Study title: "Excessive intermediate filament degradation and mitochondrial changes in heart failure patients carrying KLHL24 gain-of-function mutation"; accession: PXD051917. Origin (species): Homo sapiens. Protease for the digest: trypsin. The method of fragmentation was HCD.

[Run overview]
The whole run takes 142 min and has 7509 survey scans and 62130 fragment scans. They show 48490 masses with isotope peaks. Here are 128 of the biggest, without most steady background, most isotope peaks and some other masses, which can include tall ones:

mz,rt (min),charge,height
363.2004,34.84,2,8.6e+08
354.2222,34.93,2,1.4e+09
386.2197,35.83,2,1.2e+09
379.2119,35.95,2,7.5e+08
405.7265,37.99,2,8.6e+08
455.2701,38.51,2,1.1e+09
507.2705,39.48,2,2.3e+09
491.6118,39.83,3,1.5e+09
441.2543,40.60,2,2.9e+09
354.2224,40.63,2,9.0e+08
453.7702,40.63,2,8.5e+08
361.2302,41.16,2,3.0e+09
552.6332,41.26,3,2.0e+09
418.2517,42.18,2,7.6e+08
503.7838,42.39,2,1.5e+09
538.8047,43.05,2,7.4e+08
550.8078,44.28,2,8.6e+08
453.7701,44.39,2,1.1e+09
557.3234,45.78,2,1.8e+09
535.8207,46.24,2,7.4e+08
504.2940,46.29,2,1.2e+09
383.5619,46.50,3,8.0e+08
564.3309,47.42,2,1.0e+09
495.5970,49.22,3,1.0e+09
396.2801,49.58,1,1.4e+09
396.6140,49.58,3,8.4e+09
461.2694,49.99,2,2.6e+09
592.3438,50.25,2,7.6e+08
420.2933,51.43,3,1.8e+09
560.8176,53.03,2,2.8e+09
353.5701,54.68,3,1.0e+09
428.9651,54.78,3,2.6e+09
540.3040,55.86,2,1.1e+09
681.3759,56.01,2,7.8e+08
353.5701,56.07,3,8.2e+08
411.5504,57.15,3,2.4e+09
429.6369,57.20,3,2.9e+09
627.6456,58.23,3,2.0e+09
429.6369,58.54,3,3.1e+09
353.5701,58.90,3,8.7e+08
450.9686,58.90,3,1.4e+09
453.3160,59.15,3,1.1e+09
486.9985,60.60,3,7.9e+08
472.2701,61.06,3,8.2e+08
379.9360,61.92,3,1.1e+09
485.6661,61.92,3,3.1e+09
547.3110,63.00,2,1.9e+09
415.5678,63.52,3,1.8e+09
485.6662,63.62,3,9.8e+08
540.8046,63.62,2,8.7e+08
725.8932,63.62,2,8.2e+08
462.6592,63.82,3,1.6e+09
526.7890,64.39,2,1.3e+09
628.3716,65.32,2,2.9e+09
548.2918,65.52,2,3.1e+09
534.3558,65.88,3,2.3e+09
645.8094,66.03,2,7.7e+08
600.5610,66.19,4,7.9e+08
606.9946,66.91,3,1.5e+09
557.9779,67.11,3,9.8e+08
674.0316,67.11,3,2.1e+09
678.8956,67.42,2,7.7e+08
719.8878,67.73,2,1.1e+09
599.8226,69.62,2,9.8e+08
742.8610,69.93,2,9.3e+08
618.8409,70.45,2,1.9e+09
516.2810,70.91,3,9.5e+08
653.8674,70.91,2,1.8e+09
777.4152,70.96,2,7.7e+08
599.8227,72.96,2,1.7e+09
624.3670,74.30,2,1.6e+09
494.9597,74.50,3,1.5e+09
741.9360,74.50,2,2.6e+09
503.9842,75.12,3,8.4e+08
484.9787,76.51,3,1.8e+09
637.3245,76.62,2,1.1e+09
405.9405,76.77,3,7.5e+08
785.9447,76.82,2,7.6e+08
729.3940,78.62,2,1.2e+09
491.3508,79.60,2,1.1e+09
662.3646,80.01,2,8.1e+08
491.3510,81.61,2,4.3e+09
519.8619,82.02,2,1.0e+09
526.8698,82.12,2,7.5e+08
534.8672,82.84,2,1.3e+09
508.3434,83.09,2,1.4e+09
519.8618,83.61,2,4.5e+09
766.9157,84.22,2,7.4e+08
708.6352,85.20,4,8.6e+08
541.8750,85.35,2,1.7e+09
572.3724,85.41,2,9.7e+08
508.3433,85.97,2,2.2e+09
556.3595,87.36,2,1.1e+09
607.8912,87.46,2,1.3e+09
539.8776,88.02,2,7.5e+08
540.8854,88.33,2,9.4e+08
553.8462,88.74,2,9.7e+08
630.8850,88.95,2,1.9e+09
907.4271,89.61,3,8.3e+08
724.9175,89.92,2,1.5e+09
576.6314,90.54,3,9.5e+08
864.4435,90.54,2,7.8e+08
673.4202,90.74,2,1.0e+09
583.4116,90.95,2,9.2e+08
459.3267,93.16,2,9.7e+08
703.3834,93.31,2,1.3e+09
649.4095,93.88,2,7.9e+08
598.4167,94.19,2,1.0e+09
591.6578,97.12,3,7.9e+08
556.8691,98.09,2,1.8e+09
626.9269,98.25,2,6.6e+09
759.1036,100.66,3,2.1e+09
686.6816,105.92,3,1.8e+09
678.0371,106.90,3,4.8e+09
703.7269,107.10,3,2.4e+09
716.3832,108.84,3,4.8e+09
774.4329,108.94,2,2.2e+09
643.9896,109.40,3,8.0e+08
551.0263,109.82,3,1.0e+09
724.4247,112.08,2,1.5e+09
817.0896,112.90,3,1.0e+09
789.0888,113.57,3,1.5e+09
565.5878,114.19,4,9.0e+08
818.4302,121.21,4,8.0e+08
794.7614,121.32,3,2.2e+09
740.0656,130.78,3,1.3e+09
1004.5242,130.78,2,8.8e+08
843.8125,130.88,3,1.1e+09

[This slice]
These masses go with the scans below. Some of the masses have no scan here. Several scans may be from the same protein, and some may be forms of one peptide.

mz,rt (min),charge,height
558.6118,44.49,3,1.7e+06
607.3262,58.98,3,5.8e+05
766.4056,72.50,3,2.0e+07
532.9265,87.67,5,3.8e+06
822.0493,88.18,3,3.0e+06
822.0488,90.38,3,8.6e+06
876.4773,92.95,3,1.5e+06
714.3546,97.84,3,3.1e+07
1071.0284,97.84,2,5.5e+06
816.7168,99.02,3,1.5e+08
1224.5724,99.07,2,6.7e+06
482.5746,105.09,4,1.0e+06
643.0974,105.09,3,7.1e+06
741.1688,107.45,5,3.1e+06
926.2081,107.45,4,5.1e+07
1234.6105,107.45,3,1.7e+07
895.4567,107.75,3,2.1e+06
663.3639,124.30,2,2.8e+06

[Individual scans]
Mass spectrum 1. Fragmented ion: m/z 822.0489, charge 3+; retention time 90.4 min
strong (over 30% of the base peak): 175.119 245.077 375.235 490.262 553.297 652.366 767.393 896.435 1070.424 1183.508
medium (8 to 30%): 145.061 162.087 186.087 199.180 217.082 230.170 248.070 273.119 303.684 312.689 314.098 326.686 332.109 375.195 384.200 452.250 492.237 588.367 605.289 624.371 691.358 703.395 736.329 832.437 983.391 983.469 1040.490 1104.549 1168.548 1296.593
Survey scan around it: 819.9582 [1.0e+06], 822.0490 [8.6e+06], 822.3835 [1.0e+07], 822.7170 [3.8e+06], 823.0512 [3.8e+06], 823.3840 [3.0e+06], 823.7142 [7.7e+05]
Assignment: (+304.21)-M(+15.99)TVDESGQLISC(+57.02)SMDDTVR [0.99]
Peak identities: int(SG) = 145.06, y1 = 175.12, int(GQ) = 186.09, int(ES) = 217.08, int(DE) = 245.08, int(SC(+57.02)) = 248.07, int(SGQ) = 273.12, int(DES-H2O) = 314.10, int(DES) = 332.11, y3 = 375.24, b1 = 452.25, y4 = 490.26, b2 = 553.30, b3-CH4SO = 588.37, y5 = 605.29, a3 = 624.37, b3 = 652.37, b4-CH4SO = 703.40, y6 = 736.33, b4 = 767.39, b5-CH4SO = 832.44, b5 = 896.44, y8 = 983.39, b6 = 983.47, b7 = 1040.49, y9 = 1070.42, b8-CH4SO = 1104.55, b8 = 1168.55, y10 = 1183.51, y11 = 1296.59

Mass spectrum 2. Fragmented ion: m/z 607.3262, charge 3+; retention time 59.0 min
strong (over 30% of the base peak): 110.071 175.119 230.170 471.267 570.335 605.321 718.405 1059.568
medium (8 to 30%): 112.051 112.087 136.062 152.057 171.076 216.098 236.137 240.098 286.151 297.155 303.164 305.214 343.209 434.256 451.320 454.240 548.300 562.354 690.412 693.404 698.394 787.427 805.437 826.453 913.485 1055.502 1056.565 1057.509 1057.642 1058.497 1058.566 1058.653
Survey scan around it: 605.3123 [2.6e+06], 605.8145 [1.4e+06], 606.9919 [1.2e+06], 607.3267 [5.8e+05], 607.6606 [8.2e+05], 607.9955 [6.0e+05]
Assignment: (+304.21)-ENGLSTSQQVPAQR selected as M+1 [0.99]
Peak identities: imm R-NH3 = 112.09, y1 = 175.12, int(SQ) = 216.10, y4^2 = 236.14, y2-NH3 = 286.15, int(PAQ) = 297.16, intact tag = 305.21, b1 = 434.26, y4-NH3 = 454.24, y4 = 471.27, b2 = 548.30, y5 = 570.34, b3 = 605.32, a4 = 690.41, y6 = 698.39, b4 = 718.41, b5-H2O = 787.43, b5 = 805.44, y7 = 826.45, y8 = 913.49

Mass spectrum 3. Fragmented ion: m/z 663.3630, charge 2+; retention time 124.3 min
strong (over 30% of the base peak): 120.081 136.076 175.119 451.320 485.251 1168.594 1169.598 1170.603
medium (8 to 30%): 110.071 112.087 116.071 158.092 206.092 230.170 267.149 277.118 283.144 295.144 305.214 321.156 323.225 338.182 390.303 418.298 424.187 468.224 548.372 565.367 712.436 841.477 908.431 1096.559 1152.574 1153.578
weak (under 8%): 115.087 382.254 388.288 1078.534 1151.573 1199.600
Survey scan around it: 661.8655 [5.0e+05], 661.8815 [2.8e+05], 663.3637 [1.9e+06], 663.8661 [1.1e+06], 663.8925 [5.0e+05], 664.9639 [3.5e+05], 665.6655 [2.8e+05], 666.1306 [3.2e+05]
Assignment: (+304.21)-LFFEFYR [0.99]
Peak identities: imm R-NH3 = 112.09, imm F = 120.08, imm Y = 136.08, y1-NH3 = 158.09, y1 = 175.12, int(FF-CO) = 267.15, int(FE) = 277.12, int(FF) = 295.14, intact tag = 305.21, y2-NH3 = 321.16, y2 = 338.18, a1 = 390.30, b1 = 418.30, int(FFE) = 424.19, y3-NH3 = 468.22, y3 = 485.25, b2 = 565.37, b3 = 712.44, b4 = 841.48, y6 = 908.43

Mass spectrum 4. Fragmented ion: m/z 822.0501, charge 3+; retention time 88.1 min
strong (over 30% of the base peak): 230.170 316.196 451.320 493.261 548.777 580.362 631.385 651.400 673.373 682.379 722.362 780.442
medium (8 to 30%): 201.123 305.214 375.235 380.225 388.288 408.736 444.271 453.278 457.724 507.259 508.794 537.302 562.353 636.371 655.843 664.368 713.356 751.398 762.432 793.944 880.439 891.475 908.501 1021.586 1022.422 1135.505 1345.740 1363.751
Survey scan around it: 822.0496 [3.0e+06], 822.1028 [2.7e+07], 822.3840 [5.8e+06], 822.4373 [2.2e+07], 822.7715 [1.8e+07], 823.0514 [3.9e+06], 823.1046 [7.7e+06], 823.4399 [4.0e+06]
Assignment: (+304.21)-MTVDESGQLISC(+57.02)SM(+15.99)DDTVR [0.90]
Peak identities: intact tag = 305.21, y3 = 375.24, b2 = 537.30, b3 = 636.37, b4 = 751.40, b5 = 880.44, y9-CH4SO = 1022.42, y10-CH4SO = 1135.51

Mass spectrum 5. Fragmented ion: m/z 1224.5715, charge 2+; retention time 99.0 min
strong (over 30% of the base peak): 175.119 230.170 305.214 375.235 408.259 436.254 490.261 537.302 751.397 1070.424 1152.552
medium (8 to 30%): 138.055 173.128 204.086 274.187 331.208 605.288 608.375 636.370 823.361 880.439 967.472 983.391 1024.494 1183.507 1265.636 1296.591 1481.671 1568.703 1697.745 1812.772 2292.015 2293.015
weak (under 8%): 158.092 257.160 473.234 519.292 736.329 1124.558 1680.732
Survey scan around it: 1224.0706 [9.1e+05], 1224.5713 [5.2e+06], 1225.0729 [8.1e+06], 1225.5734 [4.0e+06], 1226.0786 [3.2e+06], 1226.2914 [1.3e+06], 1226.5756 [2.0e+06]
Compared with scan 1, this peptide measures about 16.00 Da lighter. Shared peaks include scan 1's y3, y4, y5, y6, y8, y9, y10 and y11. Shifted by that mass: that scan's b1 to 436.25, b2 to 537.30, b3 to 636.37, b4 to 751.40, b5 to 880.44.
Assignment: (+304.21)-MTVDESGQLISC(+57.02)SMDDTVR [0.99]
Peak identities: y1-NH3 = 158.09, y1 = 175.12, y2-NH3 = 257.16, y2 = 274.19, intact tag = 305.21, y3 = 375.24, a1 = 408.26, b1 = 436.25, y4-NH3 = 473.23, y4 = 490.26, b2-H2O = 519.29, b2 = 537.30, y5 = 605.29, a3 = 608.38, b3 = 636.37, y6 = 736.33, b4 = 751.40, y7 = 823.36, b5 = 880.44, b6 = 967.47, y8 = 983.39, b7 = 1024.49, y9 = 1070.42, a8 = 1124.56, b8 = 1152.55, y10 = 1183.51, b9 = 1265.64, y11 = 1296.59, y13 = 1481.67, y14 = 1568.70, y15-NH3 = 1680.73, y15 = 1697.75, y16 = 1812.77

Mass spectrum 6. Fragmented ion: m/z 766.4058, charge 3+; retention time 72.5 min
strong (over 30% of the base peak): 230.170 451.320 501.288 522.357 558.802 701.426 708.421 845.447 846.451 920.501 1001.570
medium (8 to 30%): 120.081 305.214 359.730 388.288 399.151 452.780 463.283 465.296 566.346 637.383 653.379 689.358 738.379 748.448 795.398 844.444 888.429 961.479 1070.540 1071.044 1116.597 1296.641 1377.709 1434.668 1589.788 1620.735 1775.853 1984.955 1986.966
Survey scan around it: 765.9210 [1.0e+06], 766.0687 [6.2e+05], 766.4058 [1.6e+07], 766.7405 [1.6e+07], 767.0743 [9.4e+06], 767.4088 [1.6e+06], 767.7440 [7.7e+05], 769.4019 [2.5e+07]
Assignment: (+304.21)-GTVRPANDFNPDADAK(+304.21) selected as M+1 [0.60]; else (+304.21)-SYYGSSYHIINADAK(+304.21) [0.30]
Peak identities for the first candidate: imm F = 120.08, intact tag = 305.21, b4^2 = 359.73, int(PDAD) = 399.15, y1 = 451.32, b2 = 463.28, y2 = 522.36, y3 = 637.38, b4-NH3 = 701.43, y4 = 708.42, y6 = 920.50, y9 = 1296.64

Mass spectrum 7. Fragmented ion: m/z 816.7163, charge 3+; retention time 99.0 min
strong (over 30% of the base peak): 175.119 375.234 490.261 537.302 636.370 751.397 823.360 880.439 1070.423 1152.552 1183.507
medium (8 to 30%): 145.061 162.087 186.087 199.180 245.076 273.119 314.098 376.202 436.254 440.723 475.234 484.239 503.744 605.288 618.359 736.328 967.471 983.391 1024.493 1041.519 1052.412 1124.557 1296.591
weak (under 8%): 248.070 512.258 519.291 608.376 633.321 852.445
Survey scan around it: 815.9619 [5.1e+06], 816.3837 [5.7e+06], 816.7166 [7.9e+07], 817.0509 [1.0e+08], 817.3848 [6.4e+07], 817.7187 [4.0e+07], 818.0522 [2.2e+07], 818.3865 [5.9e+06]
The same neutral mass as scan 5, in a different charge state and at about the same time. The peaks in common include that scan's y4, y5, y6, y7, y8, y9, y10 and y11.
Assignment: (+304.21)-MTVDESGQLISC(+57.02)SMDDTVR [0.99]
Peak identities: int(SG) = 145.06, y1 = 175.12, int(GQ) = 186.09, int(DE) = 245.08, int(SC(+57.02)) = 248.07, int(SGQ) = 273.12, y3 = 375.23, b1 = 436.25, y4 = 490.26, b2-H2O = 519.29, b2 = 537.30, y5 = 605.29, a3 = 608.38, b3-H2O = 618.36, b3 = 636.37, y6 = 736.33, b4 = 751.40, y7 = 823.36, a5 = 852.45, b5 = 880.44, b6 = 967.47, y8 = 983.39, b7 = 1024.49, y9-H2O = 1052.41, y9 = 1070.42, a8 = 1124.56, b8 = 1152.55, y10 = 1183.51, y11 = 1296.59

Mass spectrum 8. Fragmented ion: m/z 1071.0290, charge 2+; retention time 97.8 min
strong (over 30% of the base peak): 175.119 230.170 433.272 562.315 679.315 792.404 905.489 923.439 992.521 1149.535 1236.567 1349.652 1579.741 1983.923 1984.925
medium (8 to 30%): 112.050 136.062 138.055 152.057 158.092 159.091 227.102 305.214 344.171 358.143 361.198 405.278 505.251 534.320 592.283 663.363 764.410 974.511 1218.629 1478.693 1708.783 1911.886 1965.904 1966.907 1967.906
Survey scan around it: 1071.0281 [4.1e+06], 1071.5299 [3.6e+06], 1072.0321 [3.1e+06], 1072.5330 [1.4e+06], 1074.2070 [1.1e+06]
Assignment: (+304.21)-QETELSPEMISSGSWR [0.99]
Peak identities: y1-NH3 = 158.09, imm W = 159.09, y1 = 175.12, int(PE) = 227.10, intact tag = 305.21, y2-NH3 = 344.17, int(PEM) = 358.14, y2 = 361.20, a1 = 405.28, b1 = 433.27, y4 = 505.25, a2 = 534.32, b2 = 562.32, y5 = 592.28, b3 = 663.36, y6 = 679.32, a4 = 764.41, b4 = 792.40, b5 = 905.49, y8 = 923.44, b6-H2O = 974.51, b6 = 992.52, y10 = 1149.54, y11 = 1236.57, b9 = 1349.65, y13 = 1478.69, y14 = 1579.74, y15 = 1708.78

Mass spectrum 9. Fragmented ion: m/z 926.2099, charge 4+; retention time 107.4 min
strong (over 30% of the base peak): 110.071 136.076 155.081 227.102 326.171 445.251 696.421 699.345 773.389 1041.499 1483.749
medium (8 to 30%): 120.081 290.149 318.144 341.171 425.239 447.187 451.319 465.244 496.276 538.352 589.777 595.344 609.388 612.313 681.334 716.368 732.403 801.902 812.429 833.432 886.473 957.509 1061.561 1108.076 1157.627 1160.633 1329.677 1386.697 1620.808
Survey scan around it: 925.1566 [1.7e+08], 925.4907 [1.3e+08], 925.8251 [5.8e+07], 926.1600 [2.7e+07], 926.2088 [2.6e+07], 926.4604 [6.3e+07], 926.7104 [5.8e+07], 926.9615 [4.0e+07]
Assignment: (+304.21)-C(+57.02)FSIDNPGYEPEVVAVHPGGDTVAIGGVDGNVR [0.99]
Peak identities: imm H = 110.07, imm F = 120.08, imm Y = 136.08, int(PG) = 155.08, int(EP) = 227.10, int(PGY) = 318.14, int(PEV) = 326.17, int(PEVV) = 425.24, y4 = 445.25, int(PGYE) = 447.19, b1 = 465.24, int(PEVVA) = 496.28, int(PEVVAV) = 595.34, b2 = 612.31, b3-H2O = 681.33, b3 = 699.35, y7 = 716.37, y8 = 773.39, y17-H2O^2 = 801.90, b4 = 812.43, y9 = 886.47, y10 = 957.51, b6 = 1041.50, y23^2 = 1108.08, y12 = 1157.63, y14 = 1329.68, y15 = 1386.70, y16 = 1483.75, y17 = 1620.81

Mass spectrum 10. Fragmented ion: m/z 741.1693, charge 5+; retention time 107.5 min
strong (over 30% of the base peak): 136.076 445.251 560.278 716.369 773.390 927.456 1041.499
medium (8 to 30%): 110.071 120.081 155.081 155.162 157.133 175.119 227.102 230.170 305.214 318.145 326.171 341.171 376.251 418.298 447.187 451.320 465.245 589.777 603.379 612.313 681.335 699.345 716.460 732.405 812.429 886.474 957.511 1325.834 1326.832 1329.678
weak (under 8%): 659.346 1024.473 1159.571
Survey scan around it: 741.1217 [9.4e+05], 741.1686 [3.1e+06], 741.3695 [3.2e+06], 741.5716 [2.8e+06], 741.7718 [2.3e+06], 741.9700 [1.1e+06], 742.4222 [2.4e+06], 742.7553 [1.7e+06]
Same neutral mass as scan 9, at another charge and at about the same time. Recurring here: that scan's b4, b6, y4, y7, y8, y9, y10 and y14.
Assignment: (+304.21)-C(+57.02)FSIDNPGYEPEVVAVHPGGDTVAIGGVDGNVR [0.90]
Peak identities: imm H = 110.07, imm F = 120.08, imm Y = 136.08, int(PG) = 155.08, y1 = 175.12, int(EP) = 227.10, intact tag = 305.21, int(PGY) = 318.15, int(PEV) = 326.17, y4 = 445.25, int(PGYE) = 447.19, b1 = 465.25, y5 = 560.28, b2 = 612.31, y6 = 659.35, b3-H2O = 681.34, b3 = 699.35, y7 = 716.37, y8 = 773.39, b4 = 812.43, y9 = 886.47, b5 = 927.46, y10 = 957.51, b6-NH3 = 1024.47, b6 = 1041.50, y14 = 1329.68

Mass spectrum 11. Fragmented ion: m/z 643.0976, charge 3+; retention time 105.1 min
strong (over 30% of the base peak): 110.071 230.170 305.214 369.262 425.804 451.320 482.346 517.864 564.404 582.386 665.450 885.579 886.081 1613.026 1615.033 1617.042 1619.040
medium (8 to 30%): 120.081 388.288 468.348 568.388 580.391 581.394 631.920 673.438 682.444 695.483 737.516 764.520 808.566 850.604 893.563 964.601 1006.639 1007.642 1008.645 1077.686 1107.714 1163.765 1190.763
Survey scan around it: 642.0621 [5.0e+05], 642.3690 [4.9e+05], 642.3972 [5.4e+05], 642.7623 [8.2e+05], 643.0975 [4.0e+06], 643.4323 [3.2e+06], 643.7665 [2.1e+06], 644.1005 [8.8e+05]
Assignment: (+304.21)-K(+304.21)LLAEVTLK(+304.21) [0.99]
Peak identities: intact tag = 305.21, b1^2 = 369.26, b2^2 = 425.80, y1 = 451.32, b3^2 = 482.35, b4^2 = 517.86, y2 = 564.40, b5^2 = 582.39, b6^2 = 631.92, y3 = 665.45, b7-H2O^2 = 673.44, b7^2 = 682.44, b1 = 737.52, y4 = 764.52, b2 = 850.60, y5 = 893.56, y6 = 964.60, y7 = 1077.69, b5 = 1163.77, y8 = 1190.76

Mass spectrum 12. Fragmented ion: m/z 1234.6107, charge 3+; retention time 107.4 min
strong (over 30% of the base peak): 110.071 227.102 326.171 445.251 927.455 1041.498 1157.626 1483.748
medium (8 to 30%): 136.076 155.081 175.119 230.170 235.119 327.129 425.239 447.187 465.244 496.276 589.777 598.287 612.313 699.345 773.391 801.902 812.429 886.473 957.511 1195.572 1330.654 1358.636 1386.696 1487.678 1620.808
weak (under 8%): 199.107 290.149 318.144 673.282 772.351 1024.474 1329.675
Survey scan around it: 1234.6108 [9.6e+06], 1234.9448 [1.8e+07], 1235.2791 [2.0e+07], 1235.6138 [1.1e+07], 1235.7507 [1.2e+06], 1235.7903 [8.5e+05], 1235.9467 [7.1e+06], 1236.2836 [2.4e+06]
Same neutral mass as scan 10, at another charge and at about the same time. Shared peaks include scan 10's b5, b6, y1, y4, y8, y9, y10 and y14.
Assignment: (+304.21)-C(+57.02)FSIDNPGYEPEVVAVHPGGDTVAIGGVDGNVR [0.99]
Peak identities: imm H = 110.07, imm Y = 136.08, int(PG) = 155.08, y1 = 175.12, int(EP-CO) = 199.11, int(EP) = 227.10, int(HP) = 235.12, int(PGY) = 318.14, int(PEV) = 326.17, int(DNP) = 327.13, int(PEVV) = 425.24, y4 = 445.25, int(PGYE) = 447.19, b1 = 465.24, int(PEVVA) = 496.28, b2 = 612.31, int(PGYEPE) = 673.28, b3 = 699.35, y8 = 773.39, y17-H2O^2 = 801.90, b4 = 812.43, y9 = 886.47, b5 = 927.46, y10 = 957.51, b6-NH3 = 1024.47, b6 = 1041.50, y12 = 1157.63, b8 = 1195.57, y14 = 1329.68, b9 = 1358.64, y15 = 1386.70, y16 = 1483.75, b10 = 1487.68, y17 = 1620.81

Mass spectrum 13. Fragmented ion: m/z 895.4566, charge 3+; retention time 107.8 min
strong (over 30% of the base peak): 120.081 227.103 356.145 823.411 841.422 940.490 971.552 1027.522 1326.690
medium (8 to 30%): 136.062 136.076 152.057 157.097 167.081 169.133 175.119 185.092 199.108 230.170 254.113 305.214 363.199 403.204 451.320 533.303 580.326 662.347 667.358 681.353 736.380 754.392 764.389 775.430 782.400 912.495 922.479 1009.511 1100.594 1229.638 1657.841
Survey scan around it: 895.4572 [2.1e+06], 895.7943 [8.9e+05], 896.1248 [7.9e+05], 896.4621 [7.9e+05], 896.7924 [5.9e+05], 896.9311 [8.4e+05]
Assignment: (+304.21)-STSSSSVSPSFPEEPVLEAVSTR [0.99]
Peak identities: imm F = 120.08, int(SP-CO) = 157.10, int(SP-H2O) = 167.08, y1 = 175.12, int(SP) = 185.09, int(PE-CO) = 199.11, int(PE) = 227.10, intact tag = 305.21, int(PEE) = 356.15, y3 = 363.20, y5 = 533.30, b3 = 580.33, y6 = 662.35, b4 = 667.36, b5-H2O = 736.38, b5 = 754.39, y7 = 775.43, b6-H2O = 823.41, b6 = 841.42, a7 = 912.50, y17^2 = 922.48, b7 = 940.49, y9 = 971.55, y19^2 = 1009.51, b8 = 1027.52, y10 = 1100.59, y11 = 1229.64, y12 = 1326.69, y15 = 1657.84

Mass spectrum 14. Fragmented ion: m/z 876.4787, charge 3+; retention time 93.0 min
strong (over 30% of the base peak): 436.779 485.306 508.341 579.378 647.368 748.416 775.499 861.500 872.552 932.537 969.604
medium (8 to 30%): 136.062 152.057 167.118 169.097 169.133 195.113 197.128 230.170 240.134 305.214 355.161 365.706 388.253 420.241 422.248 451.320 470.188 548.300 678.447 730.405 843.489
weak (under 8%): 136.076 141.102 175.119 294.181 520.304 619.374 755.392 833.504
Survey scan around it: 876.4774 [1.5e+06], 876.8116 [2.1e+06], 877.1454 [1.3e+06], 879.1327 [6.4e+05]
Assignment: (+304.21)-DGAVTLAPAADDAGEPPPVAGK(+304.21) [0.99]
Peak identities: int(AP-CO) = 141.10, int(PP-CO) = 167.12, int(AP) = 169.10, int(PV-CO) = 169.13, int(PP) = 195.11, int(PV) = 197.13, int(APA) = 240.13, int(PPV) = 294.18, intact tag = 305.21, int(PAAD) = 355.16, y5^2 = 388.25, b1 = 420.24, y6^2 = 436.78, y1 = 451.32, int(PAADD) = 470.19, y7^2 = 485.31, y2 = 508.34, a3 = 520.30, b3 = 548.30, y3 = 579.38, a4 = 619.37, b4 = 647.37, y4 = 678.45, b5-H2O = 730.41, b5 = 748.42, y13-H2O^2 = 755.39, y5 = 775.50, a6 = 833.50, b6-H2O = 843.49, b6 = 861.50, y6 = 872.55, b7 = 932.54, y7 = 969.60

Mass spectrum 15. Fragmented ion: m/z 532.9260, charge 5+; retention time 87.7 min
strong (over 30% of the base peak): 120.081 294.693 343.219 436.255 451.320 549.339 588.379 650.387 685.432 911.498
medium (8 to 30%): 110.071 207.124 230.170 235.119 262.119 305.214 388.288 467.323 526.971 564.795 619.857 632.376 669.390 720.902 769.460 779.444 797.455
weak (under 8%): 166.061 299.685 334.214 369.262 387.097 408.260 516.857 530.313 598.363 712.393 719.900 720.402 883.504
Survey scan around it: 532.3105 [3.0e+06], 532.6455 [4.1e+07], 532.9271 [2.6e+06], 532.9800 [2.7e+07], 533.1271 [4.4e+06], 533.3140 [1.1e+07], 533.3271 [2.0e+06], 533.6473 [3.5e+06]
Assignment: (+304.21)-K(+304.21)PVVPGHVLVC(+57.02)PLRPVER [0.90]
Peak identities: imm H = 110.07, intact tag = 305.21, b1^2 = 369.26, b3^2 = 467.32, b4^2 = 516.86, y10^2 = 619.86, y11^2 = 669.39
Likely co-fragmented peptide: (+304.21)-MLTFNPHK(+304.21)/3 at m/z 532.65, with y1 = 451.32, b2 = 549.34, y2 = 588.38, b3 = 650.39, y3 = 685.43, b4 = 797.46, b5 = 911.50

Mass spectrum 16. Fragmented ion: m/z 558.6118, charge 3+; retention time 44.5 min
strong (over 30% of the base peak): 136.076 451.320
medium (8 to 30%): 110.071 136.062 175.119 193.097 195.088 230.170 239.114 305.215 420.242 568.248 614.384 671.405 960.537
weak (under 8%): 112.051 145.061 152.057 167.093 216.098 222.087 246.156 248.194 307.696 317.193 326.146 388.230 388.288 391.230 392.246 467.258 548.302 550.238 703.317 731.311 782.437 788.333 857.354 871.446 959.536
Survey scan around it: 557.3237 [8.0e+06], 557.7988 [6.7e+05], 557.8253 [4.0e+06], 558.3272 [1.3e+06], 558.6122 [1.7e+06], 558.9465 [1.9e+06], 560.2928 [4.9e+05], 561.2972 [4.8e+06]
Assignment: THSQGGYGSQGYK(+304.21) [0.99]
Peak identities: imm H = 110.07, imm Y = 136.08, int(GS) = 145.06, int(SQ) = 216.10, b2 = 239.11, intact tag = 305.22, y2^2 = 307.70, b3 = 326.15, y1 = 451.32, b6-H2O = 550.24, b6 = 568.25, y2 = 614.38, y3 = 671.41, a7 = 703.32, b7 = 731.31, y4-NH3 = 782.44, b8 = 788.33, b9-H2O = 857.35

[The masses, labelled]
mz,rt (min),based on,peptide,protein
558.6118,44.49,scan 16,THSQGGYGSQGYK(+304.21),FARSA
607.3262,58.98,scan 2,(+304.21)-ENGLSTSQQVPAQR selected as M+1,SPIRE1
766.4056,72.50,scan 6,(+304.21)-GTVRPANDFNPDADAK(+304.21) selected as M+1 (uncertain),"ANXA6, if the peptide is right"
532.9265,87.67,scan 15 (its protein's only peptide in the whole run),(+304.21)-K(+304.21)PVVPGHVLVC(+57.02)PLRPVER,FHIT (rests on one peptide)
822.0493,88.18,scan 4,(+304.21)-MTVDESGQLISC(+57.02)SM(+15.99)DDTVR,WDR1
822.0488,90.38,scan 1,(+304.21)-M(+15.99)TVDESGQLISC(+57.02)SMDDTVR,WDR1
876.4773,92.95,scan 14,(+304.21)-DGAVTLAPAADDAGEPPPVAGK(+304.21),SPIRE1
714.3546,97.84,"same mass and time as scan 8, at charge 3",(+304.21)-QETELSPEMISSGSWR,FARSA
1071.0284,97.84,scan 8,(+304.21)-QETELSPEMISSGSWR,FARSA
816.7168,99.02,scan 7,(+304.21)-MTVDESGQLISC(+57.02)SMDDTVR,WDR1
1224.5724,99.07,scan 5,(+304.21)-MTVDESGQLISC(+57.02)SMDDTVR,WDR1
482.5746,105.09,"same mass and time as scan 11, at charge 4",(+304.21)-K(+304.21)LLAEVTLK(+304.21),FARSA
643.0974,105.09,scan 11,(+304.21)-K(+304.21)LLAEVTLK(+304.21),FARSA
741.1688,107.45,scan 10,(+304.21)-C(+57.02)FSIDNPGYEPEVVAVHPGGDTVAIGGVDGNVR,WDR1
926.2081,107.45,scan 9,(+304.21)-C(+57.02)FSIDNPGYEPEVVAVHPGGDTVAIGGVDGNVR,WDR1
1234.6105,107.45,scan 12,(+304.21)-C(+57.02)FSIDNPGYEPEVVAVHPGGDTVAIGGVDGNVR,WDR1
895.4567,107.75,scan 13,(+304.21)-STSSSSVSPSFPEEPVLEAVSTR,SPIRE1
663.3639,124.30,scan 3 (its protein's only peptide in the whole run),(+304.21)-LFFEFYR,DNMT3A (rests on one peptide)

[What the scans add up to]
- Scans 1, 4, 5, 7, 9, 10 and 12: 2 peptides of WD repeat-containing protein 1 (WDR1, O75083). These scans cover residues 371-389 and 438-470 of its 606 residues.
- Scans 2, 13 and 14: 3 peptides of Protein spire homolog 1 (SPIRE1, Q08AE8). These scans cover residues 93-114, 437-450 and 475-497 of its 756 residues.
- Scans 8, 11 and 16: 3 peptides of Phenylalanine--tRNA ligase alpha subunit (FARSA, Q9Y285). These scans cover residues 163-171, 188-203 and 299-311 of its 508 residues.